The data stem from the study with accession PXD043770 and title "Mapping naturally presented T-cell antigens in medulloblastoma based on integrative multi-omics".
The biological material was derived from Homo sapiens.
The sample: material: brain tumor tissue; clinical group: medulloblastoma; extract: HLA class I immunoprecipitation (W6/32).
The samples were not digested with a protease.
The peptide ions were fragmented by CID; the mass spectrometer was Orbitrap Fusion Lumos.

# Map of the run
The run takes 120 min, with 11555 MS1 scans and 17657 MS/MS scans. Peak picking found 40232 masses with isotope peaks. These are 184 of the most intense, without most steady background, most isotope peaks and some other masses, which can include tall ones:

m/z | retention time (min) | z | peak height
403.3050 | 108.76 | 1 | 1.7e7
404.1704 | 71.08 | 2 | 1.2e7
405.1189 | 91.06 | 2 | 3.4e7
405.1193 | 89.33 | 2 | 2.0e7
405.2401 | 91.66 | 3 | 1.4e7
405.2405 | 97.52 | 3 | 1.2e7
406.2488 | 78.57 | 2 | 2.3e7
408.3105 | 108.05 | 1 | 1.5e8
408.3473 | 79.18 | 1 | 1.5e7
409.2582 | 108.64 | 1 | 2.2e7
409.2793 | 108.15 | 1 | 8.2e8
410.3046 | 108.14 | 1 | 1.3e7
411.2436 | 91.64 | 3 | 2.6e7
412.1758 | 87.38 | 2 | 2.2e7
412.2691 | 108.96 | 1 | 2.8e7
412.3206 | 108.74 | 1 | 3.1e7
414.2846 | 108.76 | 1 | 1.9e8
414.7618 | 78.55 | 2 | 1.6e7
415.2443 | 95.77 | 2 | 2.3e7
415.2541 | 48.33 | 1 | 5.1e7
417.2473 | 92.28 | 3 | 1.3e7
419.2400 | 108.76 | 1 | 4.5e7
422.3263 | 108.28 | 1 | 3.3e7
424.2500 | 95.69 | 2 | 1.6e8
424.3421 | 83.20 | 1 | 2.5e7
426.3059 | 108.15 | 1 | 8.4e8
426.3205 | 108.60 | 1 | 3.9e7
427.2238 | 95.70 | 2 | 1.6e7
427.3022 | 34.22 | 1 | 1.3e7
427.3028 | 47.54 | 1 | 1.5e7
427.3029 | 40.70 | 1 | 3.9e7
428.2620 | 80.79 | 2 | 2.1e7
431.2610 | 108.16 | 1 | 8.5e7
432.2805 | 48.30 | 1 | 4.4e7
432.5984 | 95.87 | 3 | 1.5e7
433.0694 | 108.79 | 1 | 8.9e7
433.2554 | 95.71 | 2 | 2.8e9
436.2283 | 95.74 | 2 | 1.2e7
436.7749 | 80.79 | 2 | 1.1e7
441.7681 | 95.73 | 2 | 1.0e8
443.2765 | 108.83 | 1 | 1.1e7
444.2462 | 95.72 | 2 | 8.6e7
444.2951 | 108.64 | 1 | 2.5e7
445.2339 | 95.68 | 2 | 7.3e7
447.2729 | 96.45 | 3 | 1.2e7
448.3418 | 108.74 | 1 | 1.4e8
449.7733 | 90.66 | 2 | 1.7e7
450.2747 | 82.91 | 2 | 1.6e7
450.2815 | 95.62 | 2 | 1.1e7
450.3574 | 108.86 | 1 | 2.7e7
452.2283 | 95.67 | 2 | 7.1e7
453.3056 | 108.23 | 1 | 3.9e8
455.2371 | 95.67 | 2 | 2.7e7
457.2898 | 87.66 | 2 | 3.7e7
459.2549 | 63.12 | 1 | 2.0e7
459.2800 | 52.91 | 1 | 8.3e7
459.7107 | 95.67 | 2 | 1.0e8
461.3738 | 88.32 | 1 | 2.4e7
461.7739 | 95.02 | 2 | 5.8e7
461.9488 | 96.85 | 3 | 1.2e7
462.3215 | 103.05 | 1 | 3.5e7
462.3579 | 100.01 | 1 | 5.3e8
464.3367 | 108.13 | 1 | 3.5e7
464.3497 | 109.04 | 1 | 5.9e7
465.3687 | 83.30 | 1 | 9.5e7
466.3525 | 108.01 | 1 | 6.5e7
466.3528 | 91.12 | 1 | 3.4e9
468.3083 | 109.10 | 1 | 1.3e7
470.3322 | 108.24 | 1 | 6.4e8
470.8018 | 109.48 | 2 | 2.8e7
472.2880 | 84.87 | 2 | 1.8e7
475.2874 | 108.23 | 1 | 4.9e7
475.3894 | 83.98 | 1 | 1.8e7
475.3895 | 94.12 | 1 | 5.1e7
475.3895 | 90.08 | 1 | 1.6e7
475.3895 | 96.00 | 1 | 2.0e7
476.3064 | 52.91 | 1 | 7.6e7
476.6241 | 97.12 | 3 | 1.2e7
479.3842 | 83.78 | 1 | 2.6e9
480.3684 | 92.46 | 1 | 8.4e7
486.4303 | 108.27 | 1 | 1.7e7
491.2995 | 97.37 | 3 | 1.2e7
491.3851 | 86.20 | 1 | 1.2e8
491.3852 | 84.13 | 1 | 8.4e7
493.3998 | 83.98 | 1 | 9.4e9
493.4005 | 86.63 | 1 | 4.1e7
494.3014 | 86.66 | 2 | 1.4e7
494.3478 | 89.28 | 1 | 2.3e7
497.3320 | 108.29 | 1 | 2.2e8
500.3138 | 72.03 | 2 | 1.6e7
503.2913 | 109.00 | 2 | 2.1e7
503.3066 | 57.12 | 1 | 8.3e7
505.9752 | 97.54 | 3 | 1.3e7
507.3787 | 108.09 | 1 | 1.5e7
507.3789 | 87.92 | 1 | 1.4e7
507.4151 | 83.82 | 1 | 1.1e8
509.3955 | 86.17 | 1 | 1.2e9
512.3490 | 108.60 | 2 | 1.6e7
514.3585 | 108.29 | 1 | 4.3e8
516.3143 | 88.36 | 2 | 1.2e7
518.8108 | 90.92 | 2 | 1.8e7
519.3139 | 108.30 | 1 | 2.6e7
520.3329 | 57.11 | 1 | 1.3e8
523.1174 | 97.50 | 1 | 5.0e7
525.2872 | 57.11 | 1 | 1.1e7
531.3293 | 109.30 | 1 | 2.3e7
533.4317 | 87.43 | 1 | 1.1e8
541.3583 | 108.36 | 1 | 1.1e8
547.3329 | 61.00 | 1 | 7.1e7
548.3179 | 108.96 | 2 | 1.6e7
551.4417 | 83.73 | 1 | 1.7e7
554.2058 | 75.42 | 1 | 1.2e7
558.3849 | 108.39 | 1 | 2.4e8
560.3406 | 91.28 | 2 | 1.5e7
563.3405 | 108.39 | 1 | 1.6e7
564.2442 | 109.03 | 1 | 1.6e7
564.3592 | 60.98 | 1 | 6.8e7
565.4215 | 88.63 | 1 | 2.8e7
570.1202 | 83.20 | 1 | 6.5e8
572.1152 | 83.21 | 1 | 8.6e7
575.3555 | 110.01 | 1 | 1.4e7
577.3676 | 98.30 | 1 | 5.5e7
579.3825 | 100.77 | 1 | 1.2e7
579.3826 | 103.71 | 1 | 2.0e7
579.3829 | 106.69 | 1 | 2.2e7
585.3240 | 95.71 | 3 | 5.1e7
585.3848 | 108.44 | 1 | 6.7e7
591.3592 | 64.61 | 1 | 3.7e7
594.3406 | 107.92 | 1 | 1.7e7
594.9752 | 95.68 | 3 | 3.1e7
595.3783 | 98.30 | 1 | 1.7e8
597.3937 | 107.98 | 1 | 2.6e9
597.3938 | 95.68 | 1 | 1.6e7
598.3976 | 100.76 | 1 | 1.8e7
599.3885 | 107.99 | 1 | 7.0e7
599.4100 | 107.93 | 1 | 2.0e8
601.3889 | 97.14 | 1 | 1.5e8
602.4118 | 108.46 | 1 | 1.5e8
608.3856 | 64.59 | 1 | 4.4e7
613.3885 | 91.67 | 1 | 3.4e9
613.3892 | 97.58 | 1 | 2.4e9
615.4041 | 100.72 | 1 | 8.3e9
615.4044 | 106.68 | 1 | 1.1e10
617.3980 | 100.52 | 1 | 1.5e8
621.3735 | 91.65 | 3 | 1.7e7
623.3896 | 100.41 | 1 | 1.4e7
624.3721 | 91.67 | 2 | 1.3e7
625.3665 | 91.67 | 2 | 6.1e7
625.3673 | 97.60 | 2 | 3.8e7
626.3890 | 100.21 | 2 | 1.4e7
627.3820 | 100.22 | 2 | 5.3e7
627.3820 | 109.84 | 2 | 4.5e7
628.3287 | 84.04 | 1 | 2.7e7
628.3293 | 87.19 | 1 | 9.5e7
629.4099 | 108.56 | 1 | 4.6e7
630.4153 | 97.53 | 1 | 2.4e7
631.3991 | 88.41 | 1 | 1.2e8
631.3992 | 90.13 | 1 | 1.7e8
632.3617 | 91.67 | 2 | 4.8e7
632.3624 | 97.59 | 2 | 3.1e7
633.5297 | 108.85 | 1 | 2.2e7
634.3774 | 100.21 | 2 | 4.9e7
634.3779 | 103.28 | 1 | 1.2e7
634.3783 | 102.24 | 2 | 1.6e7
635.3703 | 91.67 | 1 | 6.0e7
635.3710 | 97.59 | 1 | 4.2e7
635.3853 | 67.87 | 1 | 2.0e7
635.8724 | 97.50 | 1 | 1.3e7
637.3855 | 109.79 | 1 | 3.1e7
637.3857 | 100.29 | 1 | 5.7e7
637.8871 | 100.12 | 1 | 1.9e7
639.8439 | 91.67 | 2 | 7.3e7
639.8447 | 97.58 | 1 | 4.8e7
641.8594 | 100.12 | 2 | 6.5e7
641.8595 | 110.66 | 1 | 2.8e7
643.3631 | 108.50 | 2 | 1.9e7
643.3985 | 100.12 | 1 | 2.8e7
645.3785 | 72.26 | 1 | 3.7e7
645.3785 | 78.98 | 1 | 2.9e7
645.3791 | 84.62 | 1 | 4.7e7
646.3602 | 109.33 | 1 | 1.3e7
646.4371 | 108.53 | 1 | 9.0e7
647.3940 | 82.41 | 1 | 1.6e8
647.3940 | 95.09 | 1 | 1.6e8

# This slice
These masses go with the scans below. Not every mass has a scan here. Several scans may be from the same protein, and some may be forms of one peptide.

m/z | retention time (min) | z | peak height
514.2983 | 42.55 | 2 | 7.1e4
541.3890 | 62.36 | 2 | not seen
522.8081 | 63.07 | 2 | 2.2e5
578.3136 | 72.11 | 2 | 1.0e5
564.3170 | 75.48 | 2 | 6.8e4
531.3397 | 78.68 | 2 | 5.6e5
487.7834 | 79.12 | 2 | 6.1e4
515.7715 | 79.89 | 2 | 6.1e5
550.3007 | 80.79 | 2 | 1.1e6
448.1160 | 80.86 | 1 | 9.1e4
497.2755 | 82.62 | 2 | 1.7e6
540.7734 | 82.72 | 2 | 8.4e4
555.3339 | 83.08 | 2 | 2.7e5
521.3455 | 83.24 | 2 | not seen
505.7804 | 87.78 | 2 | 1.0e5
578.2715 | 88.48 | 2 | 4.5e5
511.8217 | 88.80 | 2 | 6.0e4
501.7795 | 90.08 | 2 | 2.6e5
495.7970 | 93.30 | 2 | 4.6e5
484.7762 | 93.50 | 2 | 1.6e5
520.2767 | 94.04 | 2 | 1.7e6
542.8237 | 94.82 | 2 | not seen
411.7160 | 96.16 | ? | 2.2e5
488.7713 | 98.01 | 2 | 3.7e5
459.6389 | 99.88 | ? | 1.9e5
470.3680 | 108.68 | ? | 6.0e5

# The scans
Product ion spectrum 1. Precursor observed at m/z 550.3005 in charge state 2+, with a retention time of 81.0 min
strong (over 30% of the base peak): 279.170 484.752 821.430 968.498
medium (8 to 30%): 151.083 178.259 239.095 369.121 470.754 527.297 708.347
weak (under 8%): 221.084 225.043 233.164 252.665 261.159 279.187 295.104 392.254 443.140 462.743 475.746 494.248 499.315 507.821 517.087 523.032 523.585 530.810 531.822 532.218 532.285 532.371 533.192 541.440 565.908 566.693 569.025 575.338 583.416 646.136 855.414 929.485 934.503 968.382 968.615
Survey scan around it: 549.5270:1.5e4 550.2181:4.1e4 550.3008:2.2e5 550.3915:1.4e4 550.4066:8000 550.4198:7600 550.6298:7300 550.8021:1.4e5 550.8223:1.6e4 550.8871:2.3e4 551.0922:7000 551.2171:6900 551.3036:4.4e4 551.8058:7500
Proposed peptide: GLWHDVIFI
Probability: 0.99
Alternatives: nothing close
Peak annotations:
- 279.170: y2
- 392.254: y3
- 929.485: y7
- 494.248: b4
- 708.347: b6
- 821.430: b7
- 968.498: b8
- 484.752: b8(2+)
- 261.159: y2-H2O
- 475.746: b8-H2O(2+)

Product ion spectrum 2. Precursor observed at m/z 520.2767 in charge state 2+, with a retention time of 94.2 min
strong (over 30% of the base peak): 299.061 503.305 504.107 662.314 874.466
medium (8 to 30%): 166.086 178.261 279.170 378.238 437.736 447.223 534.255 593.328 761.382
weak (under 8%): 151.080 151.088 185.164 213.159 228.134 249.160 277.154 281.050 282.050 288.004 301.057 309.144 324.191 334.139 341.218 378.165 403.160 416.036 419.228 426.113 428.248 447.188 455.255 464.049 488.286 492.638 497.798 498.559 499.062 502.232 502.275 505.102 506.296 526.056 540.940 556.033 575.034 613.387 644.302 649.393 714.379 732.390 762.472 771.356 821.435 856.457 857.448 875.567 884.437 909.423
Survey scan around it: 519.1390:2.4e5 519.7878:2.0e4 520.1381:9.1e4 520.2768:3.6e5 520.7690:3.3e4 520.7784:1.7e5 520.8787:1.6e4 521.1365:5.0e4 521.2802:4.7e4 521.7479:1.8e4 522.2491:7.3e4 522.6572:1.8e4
Proposed peptide: AFDLSQVLF
Probability: 0.99
Alternatives: nothing close
Peak annotations:
- 166.086: y1
- 279.170: y2
- 378.238: y3
- 506.296: y4
- 593.328: y5
- 821.435: y7
- 334.139: b3
- 447.223: b4
- 534.255: b5
- 662.314: b6
- 761.382: b7
- 874.466: b8
- 488.286: y4-H2O
- 644.302: b6-H2O
- 856.457: b8-H2O
- 419.228: a4
- 185.164: internal-VL-CO
- 213.159: internal-VL
- 228.134: internal-QV
- 341.218: internal-QVL
- 428.248: internal-LSQV

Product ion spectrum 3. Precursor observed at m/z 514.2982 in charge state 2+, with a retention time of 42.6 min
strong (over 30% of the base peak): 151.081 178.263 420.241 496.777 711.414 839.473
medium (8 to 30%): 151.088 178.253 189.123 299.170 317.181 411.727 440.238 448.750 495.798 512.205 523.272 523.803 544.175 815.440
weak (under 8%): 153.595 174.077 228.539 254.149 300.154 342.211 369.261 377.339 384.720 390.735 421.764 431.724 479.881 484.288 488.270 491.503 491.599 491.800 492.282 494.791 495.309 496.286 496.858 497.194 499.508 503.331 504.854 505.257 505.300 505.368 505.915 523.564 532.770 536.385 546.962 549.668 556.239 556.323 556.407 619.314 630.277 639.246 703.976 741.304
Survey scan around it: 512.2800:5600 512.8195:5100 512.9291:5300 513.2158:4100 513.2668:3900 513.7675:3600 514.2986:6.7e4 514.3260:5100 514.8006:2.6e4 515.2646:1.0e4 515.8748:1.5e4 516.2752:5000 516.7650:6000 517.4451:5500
Proposed peptide: VLRDNIQGI
Probability: 0.99
Alternatives: nothing close
Peak annotations:
- 189.123: y2
- 317.181: y3
- 815.440: y7
- 369.261: b3
- 484.288: b4
- 711.414: b6
- 839.473: b7
- 420.241: b7(2+)
- 448.750: b8(2+)
- 299.170: y3-H2O
- 300.154: y3-NH3
- 411.727: b7-NH3(2+)
- 440.238: b8-NH3(2+)

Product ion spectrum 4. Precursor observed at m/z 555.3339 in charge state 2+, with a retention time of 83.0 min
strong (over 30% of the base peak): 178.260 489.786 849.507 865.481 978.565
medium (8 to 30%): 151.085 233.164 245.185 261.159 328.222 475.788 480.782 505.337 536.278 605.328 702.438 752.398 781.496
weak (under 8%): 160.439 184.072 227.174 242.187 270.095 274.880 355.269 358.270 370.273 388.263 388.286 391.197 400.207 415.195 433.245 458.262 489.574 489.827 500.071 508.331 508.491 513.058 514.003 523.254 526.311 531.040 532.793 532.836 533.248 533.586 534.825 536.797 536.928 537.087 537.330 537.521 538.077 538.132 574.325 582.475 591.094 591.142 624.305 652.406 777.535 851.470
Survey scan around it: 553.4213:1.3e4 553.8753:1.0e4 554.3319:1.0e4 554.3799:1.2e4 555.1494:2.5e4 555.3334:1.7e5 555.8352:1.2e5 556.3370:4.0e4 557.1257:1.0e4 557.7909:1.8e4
Proposed peptide: FLFDKTLLI
Probability: 0.95
Alternatives: nothing close
Peak annotations:
- 245.185: y2
- 358.270: y3
- 702.438: y6
- 849.507: y7
- 261.159: b2
- 523.254: b4
- 752.398: b6
- 865.481: b7
- 433.245: b7(2+)
- 978.565: b8
- 489.786: b8(2+)
- 227.174: y2-H2O
- 480.782: b8-H2O(2+)
- 233.164: a2
- 328.222: internal-TLL
- 391.197: internal-FDK
- 458.262: internal-DKTL

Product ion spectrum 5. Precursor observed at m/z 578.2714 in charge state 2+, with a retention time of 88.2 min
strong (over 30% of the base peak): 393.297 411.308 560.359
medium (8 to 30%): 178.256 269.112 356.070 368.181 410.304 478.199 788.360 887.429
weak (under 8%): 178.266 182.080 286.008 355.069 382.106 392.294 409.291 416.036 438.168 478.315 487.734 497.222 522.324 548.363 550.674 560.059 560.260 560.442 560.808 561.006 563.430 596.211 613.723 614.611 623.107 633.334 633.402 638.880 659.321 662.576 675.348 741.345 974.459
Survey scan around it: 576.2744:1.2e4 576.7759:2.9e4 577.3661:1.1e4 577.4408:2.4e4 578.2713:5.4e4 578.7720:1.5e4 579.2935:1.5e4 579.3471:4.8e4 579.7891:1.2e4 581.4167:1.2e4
Proposed peptide: WIDPFEVSY
Probability: 0.99
Alternatives: nothing close
Peak annotations:
- 182.080: y1
- 269.112: y2
- 368.181: y3
- 497.222: y4
- 741.345: y6
- 659.321: b5
- 788.360: b6
- 887.429: b7
- 974.459: b8

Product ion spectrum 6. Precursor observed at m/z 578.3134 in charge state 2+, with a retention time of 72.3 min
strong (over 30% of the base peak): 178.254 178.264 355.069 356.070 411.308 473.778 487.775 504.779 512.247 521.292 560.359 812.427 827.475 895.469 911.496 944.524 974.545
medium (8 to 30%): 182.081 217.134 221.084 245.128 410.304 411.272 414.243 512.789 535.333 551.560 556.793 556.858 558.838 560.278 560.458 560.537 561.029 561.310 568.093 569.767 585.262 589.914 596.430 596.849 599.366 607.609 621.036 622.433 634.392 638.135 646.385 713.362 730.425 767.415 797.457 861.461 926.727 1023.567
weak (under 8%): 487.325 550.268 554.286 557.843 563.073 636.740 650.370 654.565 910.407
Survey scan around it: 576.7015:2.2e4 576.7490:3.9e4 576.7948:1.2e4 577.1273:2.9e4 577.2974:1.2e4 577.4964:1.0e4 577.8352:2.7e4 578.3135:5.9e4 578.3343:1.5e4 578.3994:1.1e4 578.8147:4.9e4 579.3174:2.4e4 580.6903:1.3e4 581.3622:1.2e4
Proposed peptide: FPVVRDFLY
Probability: 0.99
Alternatives: nothing close
Peak annotations:
- 182.081: y1
- 713.362: y5
- 812.427: y6
- 911.496: y7
- 504.779: y8(2+)
- 245.128: b2
- 599.366: b5
- 861.461: b7
- 974.545: b8
- 487.775: b8(2+)
- 217.134: a2

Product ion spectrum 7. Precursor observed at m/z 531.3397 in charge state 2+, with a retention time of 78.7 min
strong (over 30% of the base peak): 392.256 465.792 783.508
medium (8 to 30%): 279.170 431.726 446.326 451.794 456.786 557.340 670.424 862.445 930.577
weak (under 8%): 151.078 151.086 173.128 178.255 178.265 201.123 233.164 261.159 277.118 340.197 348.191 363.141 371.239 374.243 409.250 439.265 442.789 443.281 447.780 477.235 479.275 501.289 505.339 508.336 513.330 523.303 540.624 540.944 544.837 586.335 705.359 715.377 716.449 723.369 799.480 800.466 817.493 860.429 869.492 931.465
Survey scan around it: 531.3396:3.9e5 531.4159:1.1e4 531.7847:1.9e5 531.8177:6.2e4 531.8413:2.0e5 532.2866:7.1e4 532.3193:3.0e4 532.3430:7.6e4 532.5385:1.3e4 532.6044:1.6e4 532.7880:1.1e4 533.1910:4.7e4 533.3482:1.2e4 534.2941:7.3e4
Proposed peptide: RTISVILFL
Probability: 0.98
Alternatives: nothing close
Peak annotations:
- 279.170: y2
- 392.256: y3
- 505.339: y4
- 371.239: b3
- 557.340: b5
- 670.424: b6
- 783.508: b7
- 930.577: b8
- 465.792: b8(2+)
- 261.159: y2-H2O
- 374.243: y3-H2O
- 456.786: b8-H2O(2+)
- 173.128: internal-IS-CO
- 201.123: internal-IS

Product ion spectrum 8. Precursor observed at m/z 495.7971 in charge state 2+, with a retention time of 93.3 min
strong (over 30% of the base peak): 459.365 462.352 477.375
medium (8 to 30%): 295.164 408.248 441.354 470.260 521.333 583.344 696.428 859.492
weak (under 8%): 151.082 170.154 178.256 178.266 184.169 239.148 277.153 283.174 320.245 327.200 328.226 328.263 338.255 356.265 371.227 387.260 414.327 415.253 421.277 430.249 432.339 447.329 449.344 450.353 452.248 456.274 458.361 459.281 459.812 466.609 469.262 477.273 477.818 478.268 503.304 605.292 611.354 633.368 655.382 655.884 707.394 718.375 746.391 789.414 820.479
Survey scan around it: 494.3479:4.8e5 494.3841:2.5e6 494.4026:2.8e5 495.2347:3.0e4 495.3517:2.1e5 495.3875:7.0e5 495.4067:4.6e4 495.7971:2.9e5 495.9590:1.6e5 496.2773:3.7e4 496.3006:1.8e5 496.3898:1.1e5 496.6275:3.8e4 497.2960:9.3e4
Proposed peptide: GLLGEIIYI
Probability: 0.98
Alternatives: nothing close
Peak annotations:
- 295.164: y2
- 408.248: y3
- 521.333: y4
- 707.394: y6
- 820.479: y7
- 470.260: b5
- 583.344: b6
- 696.428: b7
- 859.492: b8
- 277.153: y2-H2O
- 452.248: b5-H2O

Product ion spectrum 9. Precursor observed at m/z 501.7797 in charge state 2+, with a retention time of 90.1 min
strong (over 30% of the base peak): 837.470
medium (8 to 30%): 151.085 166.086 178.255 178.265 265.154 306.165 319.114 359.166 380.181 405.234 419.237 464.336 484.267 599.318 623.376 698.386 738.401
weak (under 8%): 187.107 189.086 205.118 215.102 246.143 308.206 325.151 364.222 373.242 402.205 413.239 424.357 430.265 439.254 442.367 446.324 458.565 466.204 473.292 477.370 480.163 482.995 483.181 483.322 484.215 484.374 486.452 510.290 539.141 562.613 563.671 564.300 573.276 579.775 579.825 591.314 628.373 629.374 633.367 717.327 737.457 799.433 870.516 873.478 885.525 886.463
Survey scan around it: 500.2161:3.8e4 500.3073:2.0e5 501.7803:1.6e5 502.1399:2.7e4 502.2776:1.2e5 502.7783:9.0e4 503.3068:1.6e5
Proposed peptide: LPDIALDVF
Probability: 0.99
Alternatives: nothing close
Peak annotations:
- 166.086: y1
- 265.154: y2
- 380.181: y3
- 564.300: y5
- 439.254: b4
- 510.290: b5
- 623.376: b6
- 738.401: b7
- 837.470: b8
- 187.107: internal-DV-CO
- 215.102: internal-DV
Further peaks fit a co-eluting peptide: ALLDWVTSV, charge 2, m/z 502.28; its peaks: y2 205.118, y3 306.165, y4 405.234, b4 413.239, y5 591.314, b5 599.318, b6 698.386, b7 799.433, b8 886.463

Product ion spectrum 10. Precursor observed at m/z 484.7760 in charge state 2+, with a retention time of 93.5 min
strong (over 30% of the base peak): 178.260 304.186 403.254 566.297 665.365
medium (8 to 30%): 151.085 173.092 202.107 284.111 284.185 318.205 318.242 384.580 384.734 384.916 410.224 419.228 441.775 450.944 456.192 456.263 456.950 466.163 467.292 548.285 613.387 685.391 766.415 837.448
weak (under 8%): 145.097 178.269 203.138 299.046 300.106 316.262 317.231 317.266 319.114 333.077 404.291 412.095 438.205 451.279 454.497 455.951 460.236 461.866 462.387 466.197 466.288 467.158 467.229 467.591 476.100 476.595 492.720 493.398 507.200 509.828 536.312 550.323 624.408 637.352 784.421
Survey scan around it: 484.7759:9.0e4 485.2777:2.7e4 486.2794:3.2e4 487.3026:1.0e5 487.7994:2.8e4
Proposed peptide: ALFSFVTAL
Probability: 0.99
Alternatives: nothing close
Peak annotations:
- 203.138: y2
- 304.186: y3
- 403.254: y4
- 550.323: y5
- 637.352: y6
- 784.421: y7
- 419.228: b4
- 566.297: b5
- 665.365: b6
- 766.415: b7
- 837.448: b8
- 548.285: b5-H2O

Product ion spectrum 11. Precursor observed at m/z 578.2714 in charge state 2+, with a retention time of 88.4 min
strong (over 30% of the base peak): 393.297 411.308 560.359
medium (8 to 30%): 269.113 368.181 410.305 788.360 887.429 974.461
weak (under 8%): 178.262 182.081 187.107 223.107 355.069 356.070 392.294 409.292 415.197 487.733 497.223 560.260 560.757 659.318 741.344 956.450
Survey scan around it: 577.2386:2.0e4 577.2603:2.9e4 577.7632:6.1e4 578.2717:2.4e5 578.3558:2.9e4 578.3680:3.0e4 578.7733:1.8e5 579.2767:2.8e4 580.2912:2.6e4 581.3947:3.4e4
The same precursor as scan 5 and at about the same time. The peaks in common include that scan's b6, b7, b8, y1, y2, y3, y4 and y6.
Proposed peptide: WIDPFEVSY
Probability: 0.99
Alternatives: nothing close
Peak annotations:
- 182.081: y1
- 269.113: y2
- 368.181: y3
- 497.223: y4
- 741.344: y6
- 415.197: b3
- 659.318: b5
- 788.360: b6
- 887.429: b7
- 974.461: b8
- 956.450: b8-H2O

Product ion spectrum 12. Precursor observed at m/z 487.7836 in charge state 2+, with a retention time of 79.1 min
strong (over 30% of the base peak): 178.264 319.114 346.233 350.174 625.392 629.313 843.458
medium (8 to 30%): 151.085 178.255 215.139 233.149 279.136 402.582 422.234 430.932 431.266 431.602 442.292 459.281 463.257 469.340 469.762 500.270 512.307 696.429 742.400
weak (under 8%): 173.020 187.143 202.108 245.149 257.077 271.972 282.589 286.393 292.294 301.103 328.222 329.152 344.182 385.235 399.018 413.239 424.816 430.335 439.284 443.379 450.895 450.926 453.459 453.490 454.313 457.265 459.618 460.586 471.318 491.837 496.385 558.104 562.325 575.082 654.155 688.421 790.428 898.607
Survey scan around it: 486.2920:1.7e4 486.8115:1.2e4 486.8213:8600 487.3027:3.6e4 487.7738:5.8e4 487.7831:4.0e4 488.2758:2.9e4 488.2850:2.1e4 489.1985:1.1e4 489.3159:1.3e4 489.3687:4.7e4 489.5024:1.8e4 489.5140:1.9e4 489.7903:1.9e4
Proposed peptide: ALVEVIAM(ox)I
Probability: 0.99
Alternatives: nothing close
Peak annotations:
- 279.136: y2
- 350.174: y3
- 463.257: y4
- 562.325: y5
- 790.428: y7
- 413.239: b4
- 512.307: b5
- 625.392: b6
- 696.429: b7
- 843.458: b8
- 215.139: y2-CH4SO
Further peaks fit a co-eluting peptide: ALSDLEITL, charge 2, m/z 487.77; its peaks: y2 233.149, y3 346.233, b5 500.270, b6 629.313, b7 742.400

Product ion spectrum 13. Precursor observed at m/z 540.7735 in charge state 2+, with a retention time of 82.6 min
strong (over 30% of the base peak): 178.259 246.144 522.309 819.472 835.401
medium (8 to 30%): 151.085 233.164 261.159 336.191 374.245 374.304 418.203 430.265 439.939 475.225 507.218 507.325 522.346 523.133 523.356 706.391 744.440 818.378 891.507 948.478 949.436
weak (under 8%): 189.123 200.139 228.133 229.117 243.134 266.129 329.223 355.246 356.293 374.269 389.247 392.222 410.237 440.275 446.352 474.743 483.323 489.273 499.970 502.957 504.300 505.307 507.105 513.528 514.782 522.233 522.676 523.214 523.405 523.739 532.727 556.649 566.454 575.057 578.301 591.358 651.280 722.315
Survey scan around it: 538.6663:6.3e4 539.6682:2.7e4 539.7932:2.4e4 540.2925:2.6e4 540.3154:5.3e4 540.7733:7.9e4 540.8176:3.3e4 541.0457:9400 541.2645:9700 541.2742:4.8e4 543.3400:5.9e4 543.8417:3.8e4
Proposed peptide: NLFEM(ox)AINL
Probability: 0.99
Alternatives: nothing close
Peak annotations:
- 246.144: y2
- 430.265: y4
- 228.133: b2
- 651.280: b5
- 722.315: b6
- 835.401: b7
- 949.436: b8
- 229.117: y2-NH3
- 948.478: y8-H2O
- 818.378: b7-NH3
- 200.139: a2
Further peaks fit a co-eluting peptide: FLIDRVFGI, charge 2, m/z 540.32; its peaks: y2 189.123, b2 261.159, y3 336.191, b3 374.245, b4 489.273, y5 591.358, y6 706.391, b6 744.440, y7 819.472, b7 891.507

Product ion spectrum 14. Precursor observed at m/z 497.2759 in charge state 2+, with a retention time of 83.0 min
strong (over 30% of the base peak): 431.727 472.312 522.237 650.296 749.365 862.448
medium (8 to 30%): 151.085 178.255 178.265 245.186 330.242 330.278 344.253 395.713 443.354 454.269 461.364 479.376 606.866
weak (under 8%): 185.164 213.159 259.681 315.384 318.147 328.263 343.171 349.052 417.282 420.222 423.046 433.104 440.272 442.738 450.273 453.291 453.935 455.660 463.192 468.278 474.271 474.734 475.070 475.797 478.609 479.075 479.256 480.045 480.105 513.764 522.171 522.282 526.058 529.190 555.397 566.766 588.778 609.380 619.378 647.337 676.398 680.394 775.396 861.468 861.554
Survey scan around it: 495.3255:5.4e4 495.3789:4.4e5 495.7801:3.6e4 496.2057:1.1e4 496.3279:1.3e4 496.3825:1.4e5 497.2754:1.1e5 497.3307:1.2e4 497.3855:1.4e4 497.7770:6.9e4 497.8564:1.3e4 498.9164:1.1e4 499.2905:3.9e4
Proposed peptide: GM(ox)IGFQVLL
Probability: 0.99
Alternatives: nothing close
Peak annotations:
- 245.186: y2
- 344.253: y3
- 472.312: y4
- 619.378: y5
- 676.398: y6
- 318.147: b3
- 522.237: b5
- 650.296: b6
- 749.365: b7
- 862.448: b8
- 185.164: internal-VL-CO
- 213.159: internal-VL

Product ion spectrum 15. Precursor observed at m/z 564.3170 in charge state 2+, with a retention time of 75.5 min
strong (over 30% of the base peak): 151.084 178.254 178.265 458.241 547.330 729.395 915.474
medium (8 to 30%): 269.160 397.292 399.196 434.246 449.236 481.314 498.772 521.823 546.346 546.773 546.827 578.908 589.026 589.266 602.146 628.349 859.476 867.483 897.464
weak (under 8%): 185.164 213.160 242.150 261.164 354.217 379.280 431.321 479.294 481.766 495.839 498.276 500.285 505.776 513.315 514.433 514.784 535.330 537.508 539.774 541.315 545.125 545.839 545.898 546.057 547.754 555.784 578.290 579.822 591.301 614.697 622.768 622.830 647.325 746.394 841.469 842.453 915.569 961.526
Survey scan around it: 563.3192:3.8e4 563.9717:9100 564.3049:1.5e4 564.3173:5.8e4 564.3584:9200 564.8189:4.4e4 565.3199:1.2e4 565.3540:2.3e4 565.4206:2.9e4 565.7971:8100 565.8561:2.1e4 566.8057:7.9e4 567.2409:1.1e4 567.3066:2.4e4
Proposed peptide: VLWTM(ox)VIHI
Probability: 0.99
Alternatives: nothing close
Peak annotations:
- 269.160: y2
- 481.314: y4
- 628.349: y5
- 729.395: y6
- 915.474: y7
- 458.241: y7(2+)
- 514.784: y8(2+)
- 213.160: b2
- 500.285: b4
- 647.325: b5
- 746.394: b6
- 859.476: b7
- 498.772: b8(2+)
- 897.464: y7-H2O
- 449.236: y7-H2O(2+)
- 505.776: y8-H2O(2+)
- 841.469: b7-H2O
- 185.164: a2

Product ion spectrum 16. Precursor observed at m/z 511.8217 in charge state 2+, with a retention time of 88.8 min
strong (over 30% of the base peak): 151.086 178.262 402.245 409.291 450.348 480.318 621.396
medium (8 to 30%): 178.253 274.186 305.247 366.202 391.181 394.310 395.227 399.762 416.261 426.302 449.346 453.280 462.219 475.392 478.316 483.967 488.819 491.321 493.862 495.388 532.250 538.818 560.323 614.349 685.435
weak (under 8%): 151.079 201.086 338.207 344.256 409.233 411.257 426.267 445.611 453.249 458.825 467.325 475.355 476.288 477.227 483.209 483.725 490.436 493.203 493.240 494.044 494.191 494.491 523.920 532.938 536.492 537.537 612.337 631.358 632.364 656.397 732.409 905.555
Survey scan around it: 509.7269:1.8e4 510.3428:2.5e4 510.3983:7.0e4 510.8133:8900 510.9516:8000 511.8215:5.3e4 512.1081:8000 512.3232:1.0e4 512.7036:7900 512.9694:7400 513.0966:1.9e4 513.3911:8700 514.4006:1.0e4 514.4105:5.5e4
Proposed peptide: (pyro)-QLLGLIQRV
Probability: 0.99
Alternatives: nothing close
Peak annotations:
- 274.186: y2
- 402.245: y3
- 685.435: y6
- 399.762: y7(2+)
- 338.207: b3
- 395.227: b4
- 621.396: b6
- 905.555: b8
- 453.280: b8(2+)

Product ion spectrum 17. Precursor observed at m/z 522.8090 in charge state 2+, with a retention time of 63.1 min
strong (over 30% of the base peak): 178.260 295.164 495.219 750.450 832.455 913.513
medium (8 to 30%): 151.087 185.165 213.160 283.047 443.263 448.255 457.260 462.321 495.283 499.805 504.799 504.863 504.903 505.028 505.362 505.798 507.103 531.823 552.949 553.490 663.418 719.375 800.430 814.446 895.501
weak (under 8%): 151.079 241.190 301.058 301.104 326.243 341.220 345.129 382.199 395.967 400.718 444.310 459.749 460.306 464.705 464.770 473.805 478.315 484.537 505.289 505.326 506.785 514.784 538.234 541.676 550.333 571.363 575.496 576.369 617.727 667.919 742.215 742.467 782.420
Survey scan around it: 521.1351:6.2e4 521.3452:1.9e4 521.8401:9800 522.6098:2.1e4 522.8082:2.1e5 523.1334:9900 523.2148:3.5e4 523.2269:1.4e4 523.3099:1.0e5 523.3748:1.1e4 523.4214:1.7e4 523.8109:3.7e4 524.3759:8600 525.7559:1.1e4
Proposed peptide: VLLSHLSYL
Probability: 0.99
Alternatives: nothing close
Peak annotations:
- 295.164: y2
- 382.199: y3
- 495.283: y4
- 719.375: y6
- 832.455: y7
- 213.160: b2
- 326.243: b3
- 550.333: b5
- 663.418: b6
- 750.450: b7
- 913.513: b8
- 457.260: b8(2+)
- 814.446: y7-H2O
- 895.501: b8-H2O
- 448.255: b8-H2O(2+)
- 185.165: a2

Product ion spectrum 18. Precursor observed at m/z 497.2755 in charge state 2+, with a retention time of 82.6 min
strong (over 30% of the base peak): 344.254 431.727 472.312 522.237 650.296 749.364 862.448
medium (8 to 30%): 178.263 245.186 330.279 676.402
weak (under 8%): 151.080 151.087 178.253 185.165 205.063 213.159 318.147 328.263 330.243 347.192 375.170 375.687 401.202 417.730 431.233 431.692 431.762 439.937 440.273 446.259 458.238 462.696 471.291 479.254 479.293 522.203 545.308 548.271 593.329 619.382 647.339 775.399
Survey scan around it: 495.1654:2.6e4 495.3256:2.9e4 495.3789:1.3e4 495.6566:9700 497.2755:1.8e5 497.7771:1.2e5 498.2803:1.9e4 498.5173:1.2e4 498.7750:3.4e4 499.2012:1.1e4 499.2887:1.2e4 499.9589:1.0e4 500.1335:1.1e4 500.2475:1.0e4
Same precursor as scan 14 and at about the same time. The peaks in common include scan 14's b6, b7, b8, y2, y3, y4, y5 and y6.
Proposed peptide: GM(ox)IGFQVLL
Probability: 0.99
Alternatives: nothing close
Peak annotations:
- 245.186: y2
- 344.254: y3
- 472.312: y4
- 619.382: y5
- 676.402: y6
- 205.063: b2
- 318.147: b3
- 375.170: b4
- 522.237: b5
- 650.296: b6
- 749.364: b7
- 862.448: b8
- 458.238: b5-CH4SO
- 185.165: internal-VL-CO
- 213.159: internal-VL
Further peaks fit a co-eluting peptide: SLAEFVQSL, charge 2, m/z 497.27; its peaks: y3 347.192, b4 401.202, y4 446.259, b5 548.271, y5 593.329, b6 647.339, b7 775.399

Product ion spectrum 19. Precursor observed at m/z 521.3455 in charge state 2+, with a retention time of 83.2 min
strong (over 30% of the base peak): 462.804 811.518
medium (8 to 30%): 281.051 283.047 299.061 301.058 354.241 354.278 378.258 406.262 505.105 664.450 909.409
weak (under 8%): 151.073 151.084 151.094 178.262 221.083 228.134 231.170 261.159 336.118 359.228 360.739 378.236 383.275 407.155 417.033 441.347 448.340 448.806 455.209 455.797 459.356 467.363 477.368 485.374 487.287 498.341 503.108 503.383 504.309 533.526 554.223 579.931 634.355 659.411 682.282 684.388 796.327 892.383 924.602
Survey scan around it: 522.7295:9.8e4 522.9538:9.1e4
Proposed peptide: RLLPALFLV
Probability: 0.98
Alternatives: nothing close
Peak annotations:
- 231.170: y2
- 378.236: y3
- 659.411: y6
- 383.275: b3
- 664.450: b6
- 811.518: b7
- 406.262: b7(2+)
- 924.602: b8
- 462.804: b8(2+)
- 261.159: internal-LF

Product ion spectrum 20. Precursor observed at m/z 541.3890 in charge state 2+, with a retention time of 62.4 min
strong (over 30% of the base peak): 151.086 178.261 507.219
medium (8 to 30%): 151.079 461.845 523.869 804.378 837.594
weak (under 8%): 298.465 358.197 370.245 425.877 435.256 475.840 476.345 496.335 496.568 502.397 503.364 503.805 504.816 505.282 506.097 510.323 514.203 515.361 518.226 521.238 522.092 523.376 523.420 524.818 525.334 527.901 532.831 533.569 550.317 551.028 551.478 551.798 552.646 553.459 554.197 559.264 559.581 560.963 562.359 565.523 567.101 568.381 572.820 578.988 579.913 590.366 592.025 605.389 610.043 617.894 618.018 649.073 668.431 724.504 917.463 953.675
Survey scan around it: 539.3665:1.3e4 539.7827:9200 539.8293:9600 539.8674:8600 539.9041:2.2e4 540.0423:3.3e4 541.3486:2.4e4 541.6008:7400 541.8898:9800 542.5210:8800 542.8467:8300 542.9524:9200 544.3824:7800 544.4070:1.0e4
Proposed peptide: KLQKLLILL
Probability: 0.90
Alternatives: nothing close
Peak annotations:
- 953.675: y8
- 370.245: b3
- 724.504: b6
- 837.594: b7
- 475.840: b8(2+)
- 476.345: b8(2+)+i

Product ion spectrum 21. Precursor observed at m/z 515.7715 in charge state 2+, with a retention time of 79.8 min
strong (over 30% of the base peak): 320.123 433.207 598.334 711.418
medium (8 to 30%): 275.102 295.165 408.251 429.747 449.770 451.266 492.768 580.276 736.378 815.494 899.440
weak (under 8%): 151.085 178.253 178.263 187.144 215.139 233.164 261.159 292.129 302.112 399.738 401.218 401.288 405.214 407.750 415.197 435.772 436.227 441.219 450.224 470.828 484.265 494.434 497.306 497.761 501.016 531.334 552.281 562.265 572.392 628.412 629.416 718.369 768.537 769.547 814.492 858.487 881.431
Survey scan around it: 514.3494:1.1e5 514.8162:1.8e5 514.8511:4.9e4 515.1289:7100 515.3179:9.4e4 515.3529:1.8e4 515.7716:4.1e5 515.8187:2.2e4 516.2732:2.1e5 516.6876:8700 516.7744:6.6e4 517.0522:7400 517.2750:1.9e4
Proposed peptide: DGFLFRYI
Probability: 0.99
Alternatives: nothing close
Peak annotations:
- 295.165: y2
- 451.266: y3
- 598.334: y4
- 711.418: y5
- 858.487: y6
- 429.747: y6(2+)
- 320.123: b3
- 433.207: b4
- 580.276: b5
- 736.378: b6
- 899.440: b7
- 450.224: b7(2+)
- 302.112: b3-H2O
- 415.197: b4-H2O
- 562.265: b5-H2O
- 718.369: b6-H2O
- 881.431: b7-H2O
- 441.219: b7-H2O(2+)
- 292.129: a3
- 405.214: a4
- 552.281: a5
- 233.164: internal-FL-CO
- 261.159: internal-FL
Further peaks fit a co-eluting peptide: TLWGGLLRL, charge 2, m/z 514.82; its peaks: b2 215.139, b3 401.218, y3 401.288, y6 628.412, y7 814.492

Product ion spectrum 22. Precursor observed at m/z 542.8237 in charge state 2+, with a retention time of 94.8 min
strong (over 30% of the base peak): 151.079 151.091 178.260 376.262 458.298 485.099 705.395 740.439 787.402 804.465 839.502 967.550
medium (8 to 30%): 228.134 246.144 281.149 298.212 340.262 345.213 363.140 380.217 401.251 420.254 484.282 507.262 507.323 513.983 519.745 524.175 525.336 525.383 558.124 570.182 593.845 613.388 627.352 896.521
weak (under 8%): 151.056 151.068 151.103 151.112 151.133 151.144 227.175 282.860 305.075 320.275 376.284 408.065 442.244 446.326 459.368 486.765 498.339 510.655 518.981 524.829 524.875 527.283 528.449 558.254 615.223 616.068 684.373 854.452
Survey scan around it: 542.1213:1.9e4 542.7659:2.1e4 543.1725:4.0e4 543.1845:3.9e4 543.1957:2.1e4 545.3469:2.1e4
Proposed peptide: ILVDWLVQV
Probability: 0.99
Alternatives: nothing close
Peak annotations:
- 246.144: y2
- 345.213: y3
- 458.298: y4
- 227.175: b2
- 627.352: b5
- 740.439: b6
- 839.502: b7
- 967.550: b8
- 228.134: y2-H2O
Further peaks fit a co-eluting peptide: ALLPYFVYV, charge 2, m/z 542.81; its peaks: y2 281.149, b3 298.212, y3 380.217, y4 527.283, b6 705.395, y6 787.402, b7 804.465

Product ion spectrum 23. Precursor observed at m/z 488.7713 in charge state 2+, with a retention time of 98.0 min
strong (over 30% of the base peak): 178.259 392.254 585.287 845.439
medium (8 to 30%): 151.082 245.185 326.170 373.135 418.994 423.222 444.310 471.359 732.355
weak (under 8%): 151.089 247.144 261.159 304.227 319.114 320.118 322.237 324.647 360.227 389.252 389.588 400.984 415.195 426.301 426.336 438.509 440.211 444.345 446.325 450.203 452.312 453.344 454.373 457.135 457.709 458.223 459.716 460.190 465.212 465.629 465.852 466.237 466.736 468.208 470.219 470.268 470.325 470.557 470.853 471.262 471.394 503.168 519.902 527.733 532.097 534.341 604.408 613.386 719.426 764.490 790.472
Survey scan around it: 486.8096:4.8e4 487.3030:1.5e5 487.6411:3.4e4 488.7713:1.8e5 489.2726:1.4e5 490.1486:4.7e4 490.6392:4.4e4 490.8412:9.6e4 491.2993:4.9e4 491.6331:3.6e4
Proposed peptide: DAADIVFLI
Probability: 0.99
Alternatives: nothing close
Peak annotations:
- 245.185: y2
- 392.254: y3
- 604.408: y5
- 719.426: y6
- 790.472: y7
- 373.135: b4
- 585.287: b6
- 732.355: b7
- 845.439: b8
- 468.208: b5-H2O
- 247.144: internal-VF
- 261.159: internal-FL
- 360.227: internal-IVF

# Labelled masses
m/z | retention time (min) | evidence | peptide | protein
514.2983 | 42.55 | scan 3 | VLRDNIQGI | H4C1
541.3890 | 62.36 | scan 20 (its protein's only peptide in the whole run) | KLQKLLILL | N4BP2L2 (rests on one peptide)
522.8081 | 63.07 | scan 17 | VLLSHLSYL | FLI1
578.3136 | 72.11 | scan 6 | FPVVRDFLY | COL6A3
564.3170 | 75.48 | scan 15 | VLWTM(ox)VIHI | ATP6V0A1
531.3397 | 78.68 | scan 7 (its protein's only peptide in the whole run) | RTISVILFL | GNAS (rests on one peptide)
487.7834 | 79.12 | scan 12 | ALVEVIAM(ox)I | CYFIP1
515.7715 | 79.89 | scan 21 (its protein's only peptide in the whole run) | DGFLFRYI | KCTD12 (or a close relative) (rests on one peptide)
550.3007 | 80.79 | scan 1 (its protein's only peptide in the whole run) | GLWHDVIFI | LAMA4 (rests on one peptide)
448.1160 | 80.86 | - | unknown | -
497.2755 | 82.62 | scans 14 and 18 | GM(ox)IGFQVLL | RHD (or a close relative)
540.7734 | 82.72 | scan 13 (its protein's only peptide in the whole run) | NLFEM(ox)AINL | VPS11 (rests on one peptide)
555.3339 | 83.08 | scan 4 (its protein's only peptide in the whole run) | FLFDKTLLI | PLEKHG3 (rests on one peptide)
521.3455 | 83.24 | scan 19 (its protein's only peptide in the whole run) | RLLPALFLV | APOC2 (rests on one peptide)
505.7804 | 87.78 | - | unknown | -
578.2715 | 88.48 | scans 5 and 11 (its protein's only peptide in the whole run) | WIDPFEVSY | TOB1 (or a close relative) (rests on one peptide)
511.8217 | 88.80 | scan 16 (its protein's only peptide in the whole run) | (pyro)-QLLGLIQRV | GIMAP4 (rests on one peptide)
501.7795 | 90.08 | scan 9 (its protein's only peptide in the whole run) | LPDIALDVF | FRMD8P1 (or a close relative) (rests on one peptide)
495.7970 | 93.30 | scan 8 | GLLGEIIYI | RHD
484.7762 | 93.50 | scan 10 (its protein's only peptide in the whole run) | ALFSFVTAL | TTYH3 (rests on one peptide)
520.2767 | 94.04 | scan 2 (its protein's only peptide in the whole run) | AFDLSQVLF | LONP2 (rests on one peptide)
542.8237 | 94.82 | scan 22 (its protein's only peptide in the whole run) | ILVDWLVQV | CCNB2 (rests on one peptide)
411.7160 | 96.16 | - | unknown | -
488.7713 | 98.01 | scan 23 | DAADIVFLI | COL6A3
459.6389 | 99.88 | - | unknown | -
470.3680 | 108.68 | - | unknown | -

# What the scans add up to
- Scans 6 and 23: 2 peptides of Collagen alpha-3(VI) chain (COL6A3, P12111). These scans cover residues 852-860 and 1433-1441 of its 3177 residues.
- Scans 8, 14 and 18: 2 peptides of Blood group Rh(D) polypeptide (RHD, Q02161). These scans cover residues 336-344 and 357-365 of its 417 residues. 1 of the peptides could also come from a close relative.